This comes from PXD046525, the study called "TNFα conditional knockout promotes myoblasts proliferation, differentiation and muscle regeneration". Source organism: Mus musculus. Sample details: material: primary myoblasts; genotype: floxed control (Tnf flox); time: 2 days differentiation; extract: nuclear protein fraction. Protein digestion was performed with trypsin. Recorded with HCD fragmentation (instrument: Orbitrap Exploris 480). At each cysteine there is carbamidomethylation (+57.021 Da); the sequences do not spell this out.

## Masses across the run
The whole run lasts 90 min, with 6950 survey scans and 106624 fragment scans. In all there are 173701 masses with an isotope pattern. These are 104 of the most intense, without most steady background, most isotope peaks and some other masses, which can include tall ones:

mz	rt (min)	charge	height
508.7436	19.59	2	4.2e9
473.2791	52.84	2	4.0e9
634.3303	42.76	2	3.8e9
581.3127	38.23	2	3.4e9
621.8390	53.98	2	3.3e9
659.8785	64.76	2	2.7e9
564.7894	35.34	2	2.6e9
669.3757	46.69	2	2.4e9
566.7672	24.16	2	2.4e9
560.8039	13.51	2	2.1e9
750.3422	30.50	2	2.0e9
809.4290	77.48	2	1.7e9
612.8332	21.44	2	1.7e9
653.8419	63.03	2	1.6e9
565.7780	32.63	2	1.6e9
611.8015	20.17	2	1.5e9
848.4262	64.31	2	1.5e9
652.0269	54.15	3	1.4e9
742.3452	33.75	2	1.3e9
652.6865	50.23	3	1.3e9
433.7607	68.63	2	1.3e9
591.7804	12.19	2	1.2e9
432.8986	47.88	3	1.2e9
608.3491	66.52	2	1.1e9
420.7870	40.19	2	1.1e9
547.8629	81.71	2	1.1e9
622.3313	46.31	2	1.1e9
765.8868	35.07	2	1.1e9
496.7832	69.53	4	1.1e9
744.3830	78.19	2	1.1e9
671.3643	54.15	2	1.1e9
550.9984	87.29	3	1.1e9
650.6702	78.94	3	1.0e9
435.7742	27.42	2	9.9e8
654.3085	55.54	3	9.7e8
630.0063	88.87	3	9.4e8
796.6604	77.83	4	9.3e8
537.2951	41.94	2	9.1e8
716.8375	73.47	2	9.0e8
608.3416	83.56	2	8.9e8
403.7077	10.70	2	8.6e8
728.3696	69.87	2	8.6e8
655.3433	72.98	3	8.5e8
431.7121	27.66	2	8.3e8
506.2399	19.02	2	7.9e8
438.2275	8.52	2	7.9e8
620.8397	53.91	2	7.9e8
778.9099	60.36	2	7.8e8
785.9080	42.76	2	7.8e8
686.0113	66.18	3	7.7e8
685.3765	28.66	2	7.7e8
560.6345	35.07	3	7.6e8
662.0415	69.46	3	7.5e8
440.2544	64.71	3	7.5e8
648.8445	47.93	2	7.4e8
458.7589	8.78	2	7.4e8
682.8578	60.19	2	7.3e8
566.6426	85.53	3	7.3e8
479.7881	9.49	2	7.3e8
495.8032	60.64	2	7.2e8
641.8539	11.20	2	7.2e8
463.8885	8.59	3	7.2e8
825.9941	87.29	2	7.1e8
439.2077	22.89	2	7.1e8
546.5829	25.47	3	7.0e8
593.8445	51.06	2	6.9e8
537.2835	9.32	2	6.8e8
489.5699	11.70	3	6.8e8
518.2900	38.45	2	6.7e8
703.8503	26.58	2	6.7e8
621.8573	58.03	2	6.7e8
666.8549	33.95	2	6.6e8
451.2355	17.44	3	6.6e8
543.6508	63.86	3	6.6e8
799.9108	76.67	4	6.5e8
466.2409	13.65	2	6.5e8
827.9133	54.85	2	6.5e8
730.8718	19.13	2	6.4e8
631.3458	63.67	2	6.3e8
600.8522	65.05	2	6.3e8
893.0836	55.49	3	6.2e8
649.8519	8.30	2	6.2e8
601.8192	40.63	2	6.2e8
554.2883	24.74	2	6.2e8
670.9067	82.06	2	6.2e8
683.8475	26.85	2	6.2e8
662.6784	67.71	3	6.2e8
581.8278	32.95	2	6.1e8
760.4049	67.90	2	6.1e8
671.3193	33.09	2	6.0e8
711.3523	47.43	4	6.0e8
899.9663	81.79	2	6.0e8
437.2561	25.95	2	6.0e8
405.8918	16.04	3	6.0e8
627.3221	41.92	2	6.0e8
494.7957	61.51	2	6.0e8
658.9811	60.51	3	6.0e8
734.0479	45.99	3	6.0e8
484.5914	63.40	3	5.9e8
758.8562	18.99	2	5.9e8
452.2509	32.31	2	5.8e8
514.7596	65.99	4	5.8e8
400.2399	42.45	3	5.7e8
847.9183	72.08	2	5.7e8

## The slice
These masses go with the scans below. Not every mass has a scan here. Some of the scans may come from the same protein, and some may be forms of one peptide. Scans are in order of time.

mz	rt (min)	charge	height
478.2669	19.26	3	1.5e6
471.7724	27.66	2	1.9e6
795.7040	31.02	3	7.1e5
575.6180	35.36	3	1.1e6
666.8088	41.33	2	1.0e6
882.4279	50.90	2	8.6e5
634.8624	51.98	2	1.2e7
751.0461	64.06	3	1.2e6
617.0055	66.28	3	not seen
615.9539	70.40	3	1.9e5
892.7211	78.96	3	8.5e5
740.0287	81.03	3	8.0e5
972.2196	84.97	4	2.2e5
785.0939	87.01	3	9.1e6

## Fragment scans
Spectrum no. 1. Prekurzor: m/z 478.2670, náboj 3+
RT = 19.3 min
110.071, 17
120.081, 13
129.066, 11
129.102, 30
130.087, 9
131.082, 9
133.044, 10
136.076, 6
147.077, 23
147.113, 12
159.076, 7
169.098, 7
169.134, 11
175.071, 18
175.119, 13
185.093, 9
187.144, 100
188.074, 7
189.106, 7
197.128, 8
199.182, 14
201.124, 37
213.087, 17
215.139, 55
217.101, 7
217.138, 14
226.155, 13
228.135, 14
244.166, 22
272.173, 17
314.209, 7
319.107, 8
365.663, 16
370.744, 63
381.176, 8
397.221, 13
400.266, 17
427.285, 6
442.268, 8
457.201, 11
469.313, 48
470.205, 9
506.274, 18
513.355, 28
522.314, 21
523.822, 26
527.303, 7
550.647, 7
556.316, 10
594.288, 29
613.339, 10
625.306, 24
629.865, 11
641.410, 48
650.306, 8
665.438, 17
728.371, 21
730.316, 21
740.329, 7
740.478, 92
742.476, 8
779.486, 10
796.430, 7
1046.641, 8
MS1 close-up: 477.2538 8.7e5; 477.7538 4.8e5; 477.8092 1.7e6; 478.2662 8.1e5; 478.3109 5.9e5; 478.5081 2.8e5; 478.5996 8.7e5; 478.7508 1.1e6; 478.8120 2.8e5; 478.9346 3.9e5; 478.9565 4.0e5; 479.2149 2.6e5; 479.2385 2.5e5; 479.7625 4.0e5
What each peak is: 147.113 y1, 244.166 y2, 469.313 y4, 665.438 y6, 779.486 y7, 1046.641 y10, 523.822 y10 2+, 629.865 y12 2+, 175.071 b2, 129.102 y1-H2O, 130.087 y1-NH3, 226.155 y2-H2O, 147.077 a2
Assignment: SSPDPAVNPVPKPK
Assignment confidence: confident
Probably mixed in: TIVQLKPR (2+), giving 175.119 y1, 215.139 b2, 272.173 y2, 314.209 b3, 400.266 y3, 442.268 b4, 513.355 y4, 641.410 y5, 740.478 y6

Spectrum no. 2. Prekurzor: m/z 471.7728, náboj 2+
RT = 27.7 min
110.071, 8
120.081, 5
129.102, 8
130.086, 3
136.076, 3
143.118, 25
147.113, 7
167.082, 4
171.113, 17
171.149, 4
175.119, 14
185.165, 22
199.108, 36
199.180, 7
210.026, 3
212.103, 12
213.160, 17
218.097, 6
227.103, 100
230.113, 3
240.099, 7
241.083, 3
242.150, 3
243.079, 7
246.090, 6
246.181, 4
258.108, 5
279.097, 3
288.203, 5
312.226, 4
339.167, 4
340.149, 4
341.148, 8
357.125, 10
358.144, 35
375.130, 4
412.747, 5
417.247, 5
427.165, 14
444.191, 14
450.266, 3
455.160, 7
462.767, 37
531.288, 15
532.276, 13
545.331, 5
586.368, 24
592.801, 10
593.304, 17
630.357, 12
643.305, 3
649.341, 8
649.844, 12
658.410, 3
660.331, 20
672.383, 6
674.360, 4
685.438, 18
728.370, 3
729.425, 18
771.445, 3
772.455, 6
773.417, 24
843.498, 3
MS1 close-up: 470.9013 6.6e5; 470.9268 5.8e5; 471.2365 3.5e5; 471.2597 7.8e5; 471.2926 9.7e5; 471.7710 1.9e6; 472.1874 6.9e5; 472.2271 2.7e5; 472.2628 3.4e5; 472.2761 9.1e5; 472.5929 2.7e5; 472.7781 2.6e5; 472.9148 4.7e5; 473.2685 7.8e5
What each peak is: 175.119 y1, 288.203 y2, 586.368 y5, 685.438 y6, 258.108 b2, 240.099 b2-H2O, 241.083 b2-NH3, 339.167 b3-H2O, 340.149 b3-NH3, 230.113 a2, 462.767 precursor-H2O 2+
Assignment: QEVLGQLR
Assignment confidence: confident

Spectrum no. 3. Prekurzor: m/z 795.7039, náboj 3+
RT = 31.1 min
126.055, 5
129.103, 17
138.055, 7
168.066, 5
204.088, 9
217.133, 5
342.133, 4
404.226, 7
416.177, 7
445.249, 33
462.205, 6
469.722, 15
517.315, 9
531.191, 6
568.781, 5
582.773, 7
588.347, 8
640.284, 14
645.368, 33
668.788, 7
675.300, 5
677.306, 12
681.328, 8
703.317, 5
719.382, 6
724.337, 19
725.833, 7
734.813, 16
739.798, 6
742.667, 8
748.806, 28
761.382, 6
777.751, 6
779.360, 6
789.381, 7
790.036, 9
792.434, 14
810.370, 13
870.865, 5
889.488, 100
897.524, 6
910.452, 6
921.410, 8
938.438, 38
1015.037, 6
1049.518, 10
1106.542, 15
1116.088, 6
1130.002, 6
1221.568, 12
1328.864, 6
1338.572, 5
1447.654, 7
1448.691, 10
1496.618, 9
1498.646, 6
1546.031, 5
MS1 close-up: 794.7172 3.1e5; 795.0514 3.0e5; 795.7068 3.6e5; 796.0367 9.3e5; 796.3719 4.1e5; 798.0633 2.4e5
What each peak is: 404.226 y3, 517.315 y4, 588.347 y5, 645.368 y6, 792.434 y7, 889.488 y8, 445.249 y8 2+, 1049.518 y9, 1106.542 y10, 1221.568 y11, 1447.654 y13, 724.337 y13 2+, 921.410 y16 2+, 681.328 b6, 810.370 b7, 938.438 b8, 469.722 b8 2+, 582.773 b10 2+, 640.284 b11 2+, 668.788 b12 2+, 1496.618 b13, 748.806 b13 2+, 870.865 b15 2+, 779.360 y14-H2O 2+, 739.798 b13-H2O 2+, 790.036 precursor-NH3 3+, 342.133 int. PED, 416.177 int. SEAQ
Assignment: KSEAQHEQPEDGCPFGALTQR
Assignment confidence: confident

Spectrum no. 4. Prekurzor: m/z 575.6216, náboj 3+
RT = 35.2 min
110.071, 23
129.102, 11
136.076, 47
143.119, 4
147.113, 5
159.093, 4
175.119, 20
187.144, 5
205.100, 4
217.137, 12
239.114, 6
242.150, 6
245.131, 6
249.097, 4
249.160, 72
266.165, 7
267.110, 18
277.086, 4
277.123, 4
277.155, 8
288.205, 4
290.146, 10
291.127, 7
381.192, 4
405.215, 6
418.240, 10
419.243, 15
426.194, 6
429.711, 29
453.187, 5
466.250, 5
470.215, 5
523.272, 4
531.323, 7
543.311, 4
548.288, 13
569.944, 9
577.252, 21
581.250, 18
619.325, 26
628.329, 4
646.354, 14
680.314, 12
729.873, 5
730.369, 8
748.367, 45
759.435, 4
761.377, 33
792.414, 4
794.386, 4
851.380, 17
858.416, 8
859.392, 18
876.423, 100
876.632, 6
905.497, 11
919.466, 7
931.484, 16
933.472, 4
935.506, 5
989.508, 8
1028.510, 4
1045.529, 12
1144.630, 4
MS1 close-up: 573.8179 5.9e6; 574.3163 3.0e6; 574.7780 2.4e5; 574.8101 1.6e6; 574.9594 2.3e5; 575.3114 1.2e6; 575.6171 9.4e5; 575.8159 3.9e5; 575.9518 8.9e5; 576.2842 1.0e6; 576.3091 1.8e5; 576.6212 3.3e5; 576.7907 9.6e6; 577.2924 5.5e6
What each peak is: 175.119 y1, 290.146 y2, 418.240 y3, 531.323 y4, 266.165 y4 2+, 646.354 y5, 761.377 y6, 381.192 y6 2+, 931.484 y8, 466.250 y8 2+, 1045.529 y9, 523.272 y9 2+, 729.873 y12 2+, 794.386 y13 2+, 267.110 b2, 453.187 b3, 581.250 b4, 291.127 b4 2+, 680.314 b5, 851.380 b7, 426.194 b7 2+, 1028.510 y9-NH3, 249.097 b2-H2O, 239.114 a2, 569.944 precursor-NH3 3+, 110.071 imm(H), 159.093 imm(W), 730.369 y12 2+ iso1
Assignment: HEWQVNGLDDIKDR
Assignment confidence: fairly confident

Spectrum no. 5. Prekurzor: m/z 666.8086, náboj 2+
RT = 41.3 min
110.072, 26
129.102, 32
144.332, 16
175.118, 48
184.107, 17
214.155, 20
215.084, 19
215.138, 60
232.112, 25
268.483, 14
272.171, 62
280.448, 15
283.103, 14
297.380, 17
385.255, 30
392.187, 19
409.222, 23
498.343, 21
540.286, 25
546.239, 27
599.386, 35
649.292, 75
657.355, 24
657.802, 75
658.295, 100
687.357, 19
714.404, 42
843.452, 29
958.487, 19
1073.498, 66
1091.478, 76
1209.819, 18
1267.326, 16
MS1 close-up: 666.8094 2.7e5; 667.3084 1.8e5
What each peak is: 175.118 y1, 272.171 y2, 385.255 y3, 498.343 y4, 599.386 y5, 714.404 y6, 843.452 y7, 958.487 y8, 1073.498 y9, 232.112 a2, 657.802 precursor-H2O 2+, 658.295 precursor-NH3 2+, 215.138 int. TL
Assignment: QMDDEDTLLPR
Assignment confidence: confident

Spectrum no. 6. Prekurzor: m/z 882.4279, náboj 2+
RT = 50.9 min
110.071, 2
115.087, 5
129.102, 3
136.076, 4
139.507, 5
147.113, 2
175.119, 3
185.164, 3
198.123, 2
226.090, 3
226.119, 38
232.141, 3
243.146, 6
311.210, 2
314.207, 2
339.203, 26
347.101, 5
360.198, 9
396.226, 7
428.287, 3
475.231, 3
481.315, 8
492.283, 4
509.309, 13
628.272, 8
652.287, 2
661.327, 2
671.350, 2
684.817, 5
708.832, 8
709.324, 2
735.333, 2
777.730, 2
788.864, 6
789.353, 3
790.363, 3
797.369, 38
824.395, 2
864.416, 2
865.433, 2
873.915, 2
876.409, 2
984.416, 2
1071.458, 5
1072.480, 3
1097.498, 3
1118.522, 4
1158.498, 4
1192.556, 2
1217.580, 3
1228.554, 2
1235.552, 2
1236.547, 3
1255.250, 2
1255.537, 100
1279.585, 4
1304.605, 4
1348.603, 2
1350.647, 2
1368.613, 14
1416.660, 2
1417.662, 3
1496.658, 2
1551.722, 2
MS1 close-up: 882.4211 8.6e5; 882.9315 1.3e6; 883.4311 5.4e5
What each peak is: 175.119 y1, 232.141 y2, 360.198 y3, 475.231 y4, 661.327 y6, 824.395 y7, 984.416 y8, 1071.458 y9, 1158.498 y10, 1255.537 y11, 628.272 y11 2+, 1368.613 y12, 684.817 y12 2+, 1496.658 y13, 797.369 y14 2+, 396.226 b4, 509.309 b5, 788.864 y14-NH3 2+, 492.283 b5-NH3, 481.315 a5, 873.915 precursor-NH3 2+, 198.123 int. PQ-CO, 226.119 int. PQ, 339.203 int. LPQ, 136.076 imm(Y)
Assignment: GLPQLPSSCYSVDQGR
Assignment confidence: confident

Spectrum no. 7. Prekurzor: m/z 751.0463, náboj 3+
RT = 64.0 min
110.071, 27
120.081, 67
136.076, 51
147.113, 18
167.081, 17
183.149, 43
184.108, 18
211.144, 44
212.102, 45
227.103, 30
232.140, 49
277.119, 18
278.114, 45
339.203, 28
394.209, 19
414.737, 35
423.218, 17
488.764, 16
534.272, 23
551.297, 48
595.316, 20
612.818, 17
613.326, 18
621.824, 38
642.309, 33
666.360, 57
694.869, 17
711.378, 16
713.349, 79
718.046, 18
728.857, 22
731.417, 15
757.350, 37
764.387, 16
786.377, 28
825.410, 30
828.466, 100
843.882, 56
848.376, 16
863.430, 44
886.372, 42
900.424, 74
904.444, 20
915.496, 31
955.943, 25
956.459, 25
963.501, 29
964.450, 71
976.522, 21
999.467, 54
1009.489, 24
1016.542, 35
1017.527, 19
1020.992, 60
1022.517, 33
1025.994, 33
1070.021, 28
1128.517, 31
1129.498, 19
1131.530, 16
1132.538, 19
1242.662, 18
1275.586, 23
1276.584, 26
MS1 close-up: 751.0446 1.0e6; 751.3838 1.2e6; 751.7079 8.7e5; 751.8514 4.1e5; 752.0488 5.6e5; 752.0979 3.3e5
What each peak is: 147.113 y1, 731.417 y6, 828.466 y7, 414.737 y7 2+, 915.496 y8, 1016.542 y9, 621.824 y11 2+, 212.102 b2, 825.410 b8, 1009.489 b10, 612.818 y11-H2O 2+, 394.209 b4-H2O, 904.444 b9-H2O, 184.108 a2, 613.326 y11-H2O 2+ iso1
Assignment: NPSLLGQDPSPETSPPICTLK
Assignment confidence: fairly confident
Probably mixed in: QHSVVPSQIFELEDGTSSYK (3+), giving 551.297 b5, 642.309 y6, 976.522 b9, 999.467 y9

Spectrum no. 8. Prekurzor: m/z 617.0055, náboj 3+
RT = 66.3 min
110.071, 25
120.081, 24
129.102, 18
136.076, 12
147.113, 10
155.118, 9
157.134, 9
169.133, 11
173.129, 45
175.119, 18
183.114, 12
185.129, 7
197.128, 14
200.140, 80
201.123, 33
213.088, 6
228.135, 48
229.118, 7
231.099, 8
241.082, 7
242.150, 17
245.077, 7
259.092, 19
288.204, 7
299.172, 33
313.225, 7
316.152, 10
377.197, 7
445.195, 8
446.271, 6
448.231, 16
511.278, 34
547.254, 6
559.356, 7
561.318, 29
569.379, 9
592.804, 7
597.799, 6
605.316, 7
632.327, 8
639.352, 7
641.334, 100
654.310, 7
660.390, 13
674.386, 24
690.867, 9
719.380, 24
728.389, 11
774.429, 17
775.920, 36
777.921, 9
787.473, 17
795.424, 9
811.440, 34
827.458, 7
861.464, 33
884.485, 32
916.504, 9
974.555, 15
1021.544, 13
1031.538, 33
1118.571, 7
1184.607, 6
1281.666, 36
What each peak is: 175.119 y1, 288.204 y2, 569.379 y5, 827.458 y7, 884.485 y8, 1021.544 y9, 511.278 y9 2+, 1184.607 y10, 592.804 y10 2+, 1281.666 y11, 641.334 y11 2+, 690.867 y12 2+, 719.380 y13 2+, 775.920 y14 2+, 811.440 y15 2+, 228.135 b2, 299.172 b3, 632.327 y11-H2O 2+, 200.140 a2, 157.134 int. LA-CO, 169.133 int. VP-CO, 185.129 int. LA, 197.128 int. VP, 242.150 int. ALG, 110.071 imm(H), 136.076 imm(Y)
Assignment: NLALGVPYHGEEPLALR
Assignment confidence: confident
Probably mixed in: EELSNVLAAMR (2+), giving 259.092 b2, 377.197 y3, 448.231 y4, 561.318 y5, 660.390 y6, 774.429 y7, 861.464 y8

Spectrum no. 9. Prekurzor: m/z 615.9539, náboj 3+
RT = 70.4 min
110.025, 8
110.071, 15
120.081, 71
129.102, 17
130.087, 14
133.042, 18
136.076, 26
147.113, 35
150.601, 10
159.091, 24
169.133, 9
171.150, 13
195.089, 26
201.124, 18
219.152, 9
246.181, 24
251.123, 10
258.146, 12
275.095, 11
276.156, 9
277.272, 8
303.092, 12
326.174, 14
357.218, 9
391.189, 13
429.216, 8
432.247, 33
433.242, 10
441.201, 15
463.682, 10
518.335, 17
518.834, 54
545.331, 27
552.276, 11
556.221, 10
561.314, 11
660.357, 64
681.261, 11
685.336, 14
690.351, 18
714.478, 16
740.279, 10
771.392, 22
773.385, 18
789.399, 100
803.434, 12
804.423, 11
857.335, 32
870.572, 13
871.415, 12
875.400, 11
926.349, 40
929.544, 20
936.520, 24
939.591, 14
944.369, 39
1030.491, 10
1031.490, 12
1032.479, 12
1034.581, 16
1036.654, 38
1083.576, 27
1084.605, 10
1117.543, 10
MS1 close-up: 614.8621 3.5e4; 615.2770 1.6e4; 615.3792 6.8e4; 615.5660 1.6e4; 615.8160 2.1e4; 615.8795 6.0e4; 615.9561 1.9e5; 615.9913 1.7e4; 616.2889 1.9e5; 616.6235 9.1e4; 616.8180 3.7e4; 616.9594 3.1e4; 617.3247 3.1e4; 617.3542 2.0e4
What each peak is: 147.113 y1, 246.181 y2, 432.247 y4, 545.331 y5, 660.357 y6, 789.399 y7, 857.335 b7, 944.369 b8, 129.102 y1-H2O, 130.087 y1-NH3, 357.218 y3-H2O, 771.392 y7-H2O, 926.349 b8-H2O, 326.174 int. PEV, 441.201 int. PEVD, 159.091 imm(W)
Assignment: WPEVDDDSIEDLGEVK
Assignment confidence: confident

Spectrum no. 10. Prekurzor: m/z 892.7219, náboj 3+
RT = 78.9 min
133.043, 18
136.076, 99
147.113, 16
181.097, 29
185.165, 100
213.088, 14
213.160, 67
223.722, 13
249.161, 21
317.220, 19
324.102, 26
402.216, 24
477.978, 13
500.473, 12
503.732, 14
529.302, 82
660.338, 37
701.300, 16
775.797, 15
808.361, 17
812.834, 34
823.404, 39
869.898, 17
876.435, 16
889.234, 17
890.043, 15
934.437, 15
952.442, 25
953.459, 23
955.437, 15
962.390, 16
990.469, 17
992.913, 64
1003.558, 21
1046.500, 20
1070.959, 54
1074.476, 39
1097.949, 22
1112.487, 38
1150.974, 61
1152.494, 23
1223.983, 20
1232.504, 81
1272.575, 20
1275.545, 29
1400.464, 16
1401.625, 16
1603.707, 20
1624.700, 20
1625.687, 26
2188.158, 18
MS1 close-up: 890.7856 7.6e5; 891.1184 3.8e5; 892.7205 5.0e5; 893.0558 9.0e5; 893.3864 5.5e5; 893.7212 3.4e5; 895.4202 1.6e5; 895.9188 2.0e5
What each peak is: 147.113 y1, 317.220 y3, 529.302 y5, 660.338 y6, 823.404 y7, 952.442 y8, 1112.487 y9, 1275.545 y10, 812.834 y13 2+, 992.913 y16 2+, 1070.959 y18 2+, 1150.974 y19 2+, 1232.504 y20 2+, 213.160 b2, 1401.625 b12, 934.437 y8-H2O, 1223.983 y20-NH3 2+, 185.165 a2, 213.088 int. PD, 324.102 int. YC, 133.043 imm(C(cam)), 136.076 imm(Y)
Assignment: VLYCGVCSLPTEYCEYMPDVAK, carrying a sodium ion in place of a proton (+21.982 Da) at an undetermined site
Assignment confidence: fairly confident

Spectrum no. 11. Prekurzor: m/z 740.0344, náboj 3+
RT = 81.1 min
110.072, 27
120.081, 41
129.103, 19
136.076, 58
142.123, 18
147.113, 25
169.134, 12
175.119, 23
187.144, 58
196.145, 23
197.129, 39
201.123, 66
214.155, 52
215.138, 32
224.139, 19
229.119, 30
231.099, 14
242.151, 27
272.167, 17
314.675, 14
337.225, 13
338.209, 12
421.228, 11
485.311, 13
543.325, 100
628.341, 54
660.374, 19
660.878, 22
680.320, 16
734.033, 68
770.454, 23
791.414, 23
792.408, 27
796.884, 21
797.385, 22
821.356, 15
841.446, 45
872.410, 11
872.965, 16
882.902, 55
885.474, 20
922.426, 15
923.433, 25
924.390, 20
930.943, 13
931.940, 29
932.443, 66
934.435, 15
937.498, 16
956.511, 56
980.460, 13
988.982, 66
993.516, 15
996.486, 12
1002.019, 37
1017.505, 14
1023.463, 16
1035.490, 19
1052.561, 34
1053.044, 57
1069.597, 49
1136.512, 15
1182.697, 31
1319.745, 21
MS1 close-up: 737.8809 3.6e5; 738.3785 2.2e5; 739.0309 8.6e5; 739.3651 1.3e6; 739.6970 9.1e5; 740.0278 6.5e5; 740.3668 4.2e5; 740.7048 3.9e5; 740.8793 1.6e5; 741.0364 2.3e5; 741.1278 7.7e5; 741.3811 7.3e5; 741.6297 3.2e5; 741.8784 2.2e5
What each peak is: 147.113 y1, 197.129 y3 2+, 841.446 y7, 421.228 y7 2+, 796.884 y14 2+, 882.902 y16 2+, 932.443 y17 2+, 988.982 y18 2+, 242.151 b2, 129.103 y1-H2O, 923.433 y17-H2O 2+, 980.460 y18-NH3 2+, 224.139 b2-H2O, 337.225 b3-H2O, 338.209 b3-NH3, 214.155 a2, 734.033 precursor-H2O 3+, 120.081 imm(F), 136.076 imm(Y), 797.385 y14 2+ iso1
Assignment: QILVGDIGDTVEDPYTSFVK and a sodium ion in place of a proton (+21.982 Da), position not fixed by the fragments
Assignment confidence: tentative

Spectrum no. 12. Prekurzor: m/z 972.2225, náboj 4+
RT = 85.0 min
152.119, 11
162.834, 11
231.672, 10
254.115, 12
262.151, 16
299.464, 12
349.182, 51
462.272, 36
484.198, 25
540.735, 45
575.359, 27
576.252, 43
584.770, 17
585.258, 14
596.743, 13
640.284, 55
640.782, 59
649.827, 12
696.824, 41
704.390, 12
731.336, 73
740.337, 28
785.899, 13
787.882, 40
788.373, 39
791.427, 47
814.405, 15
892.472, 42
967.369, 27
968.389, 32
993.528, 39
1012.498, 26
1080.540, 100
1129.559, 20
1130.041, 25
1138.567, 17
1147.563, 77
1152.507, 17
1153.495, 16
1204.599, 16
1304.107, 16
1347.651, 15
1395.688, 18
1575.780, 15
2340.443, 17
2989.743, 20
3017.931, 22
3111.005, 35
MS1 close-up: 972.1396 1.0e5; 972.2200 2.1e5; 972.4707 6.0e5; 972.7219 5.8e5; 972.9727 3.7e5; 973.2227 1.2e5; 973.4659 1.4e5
What each peak is: 262.151 y2, 349.182 y3, 462.272 y4, 575.359 y5, 704.390 y6, 791.427 y7, 892.472 y8, 993.528 y9, 1080.540 y10, 1395.688 y13, 1147.563 y22 2+, 967.369 b8, 484.198 b8 2+, 540.735 b9 2+, 576.252 b10 2+, 640.284 b11 2+, 696.824 b12 2+, 740.337 b13 2+, 1138.567 y22-H2O 2+, 731.336 b13-H2O 2+, 787.882 b14-H2O 2+, 788.373 b14-NH3 2+, 640.782 b11 2+ iso1
Assignment: HSHDDMMLLAQLSLPSSPSSLNEDSLSTTSELLSSR
Assignment confidence: fairly confident

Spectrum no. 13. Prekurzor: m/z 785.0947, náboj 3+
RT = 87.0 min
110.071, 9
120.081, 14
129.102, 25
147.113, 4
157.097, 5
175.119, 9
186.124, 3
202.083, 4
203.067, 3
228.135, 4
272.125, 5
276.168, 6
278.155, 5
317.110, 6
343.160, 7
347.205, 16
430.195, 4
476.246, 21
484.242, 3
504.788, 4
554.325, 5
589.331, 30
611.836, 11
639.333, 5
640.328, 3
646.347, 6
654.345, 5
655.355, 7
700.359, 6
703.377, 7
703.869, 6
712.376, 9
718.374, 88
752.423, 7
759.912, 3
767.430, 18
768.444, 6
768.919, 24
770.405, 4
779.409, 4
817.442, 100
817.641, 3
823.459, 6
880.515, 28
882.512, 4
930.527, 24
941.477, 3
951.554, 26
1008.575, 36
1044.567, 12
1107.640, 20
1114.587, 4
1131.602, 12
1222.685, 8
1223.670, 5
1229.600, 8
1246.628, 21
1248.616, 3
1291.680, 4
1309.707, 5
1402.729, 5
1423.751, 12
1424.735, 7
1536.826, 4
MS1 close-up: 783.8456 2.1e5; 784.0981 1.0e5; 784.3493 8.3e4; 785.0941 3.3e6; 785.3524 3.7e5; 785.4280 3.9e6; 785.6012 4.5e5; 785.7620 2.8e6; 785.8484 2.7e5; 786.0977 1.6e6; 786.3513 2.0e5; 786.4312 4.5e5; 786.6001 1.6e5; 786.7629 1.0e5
What each peak is: 175.119 y1, 276.168 y2, 347.205 y3, 476.246 y4, 589.331 y5, 718.374 y6, 817.442 y7, 930.527 y8, 1044.567 y9, 1131.602 y10, 1246.628 y11, 1402.729 y13, 654.345 b6, 767.430 b7, 880.515 b8, 951.554 b9, 1008.575 b10, 504.788 b10 2+, 1107.640 b11, 554.325 b11 2+, 611.836 b12 2+, 1309.707 b13, 655.355 b13 2+, 1423.751 b14, 712.376 b14 2+, 1536.826 b15, 768.919 b15 2+, 700.359 y6-H2O, 1114.587 y10-NH3, 1229.600 y11-NH3, 1291.680 b13-H2O, 646.347 b13-H2O 2+, 703.377 b14-H2O 2+, 703.869 b14-NH3 2+, 759.912 b15-H2O 2+, 779.409 precursor-NH3 3+, 129.102 int. GV-CO, 157.097 int. GV, 202.083 int. SN, 203.067 int. DS, 228.135 int. NL, 272.125 int. GVD, 317.110 int. DSN, 343.160 int. AGVD, 430.195 int. DSNL, 639.333 int. PGLEEL
Assignment: KPGLEELLAGVDSNLVELEATR
Assignment confidence: confident

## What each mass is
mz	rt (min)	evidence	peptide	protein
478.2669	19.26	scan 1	SSPDPAVNPVPKPK	Dennd2b
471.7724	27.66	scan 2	QEVLGQLR	Trim56
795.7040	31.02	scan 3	KSEAQHEQPEDGCPFGALTQR	Tada3
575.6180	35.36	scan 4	HEWQVNGLDDIKDR	Cfl2
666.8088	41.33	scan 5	QMDDEDTLLPR	Dennd2b
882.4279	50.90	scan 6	GLPQLPSSCYSVDQGR	Dennd2b
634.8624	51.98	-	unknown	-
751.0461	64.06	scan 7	NPSLLGQDPSPETSPPICTLK	Dennd2b
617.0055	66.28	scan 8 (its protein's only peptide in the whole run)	NLALGVPYHGEEPLALR	Sptb (rests on one peptide)
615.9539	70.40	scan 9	WPEVDDDSIEDLGEVK	Denr
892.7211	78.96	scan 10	VLYCGVCSLPTEYCEYMPDVAK and a sodium ion in place of a proton (+21.982 Da), position not fixed by the fragments	Denr
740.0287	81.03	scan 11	QILVGDIGDTVEDPYTSFVK + a sodium ion in place of a proton (+21.982 Da) (site open) (only a guess)	Cfl2, if the peptide is right
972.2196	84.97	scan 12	HSHDDMMLLAQLSLPSSPSSLNEDSLSTTSELLSSR	Dennd2b
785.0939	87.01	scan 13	KPGLEELLAGVDSNLVELEATR	Trim56

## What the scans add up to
- Scans 1, 5, 6, 7 and 12: 5 peptides of DENN domain-containing protein 2B (Dennd2b, Q924W7). These scans cover residues 74-94, 296-311, 375-388, 570-605 and 977-987 of its 1134 residues.
- Scans 2 and 13: 2 peptides of E3 ubiquitin-protein ligase TRIM56 (Trim56, Q80VI1). These scans cover residues 213-234 and 271-278 of its 734 residues.
- Scans 9 and 10: 2 peptides of Density-regulated protein (Denr, Q9CQJ6). These scans cover residues 31-52 and 182-197 of its 198 residues.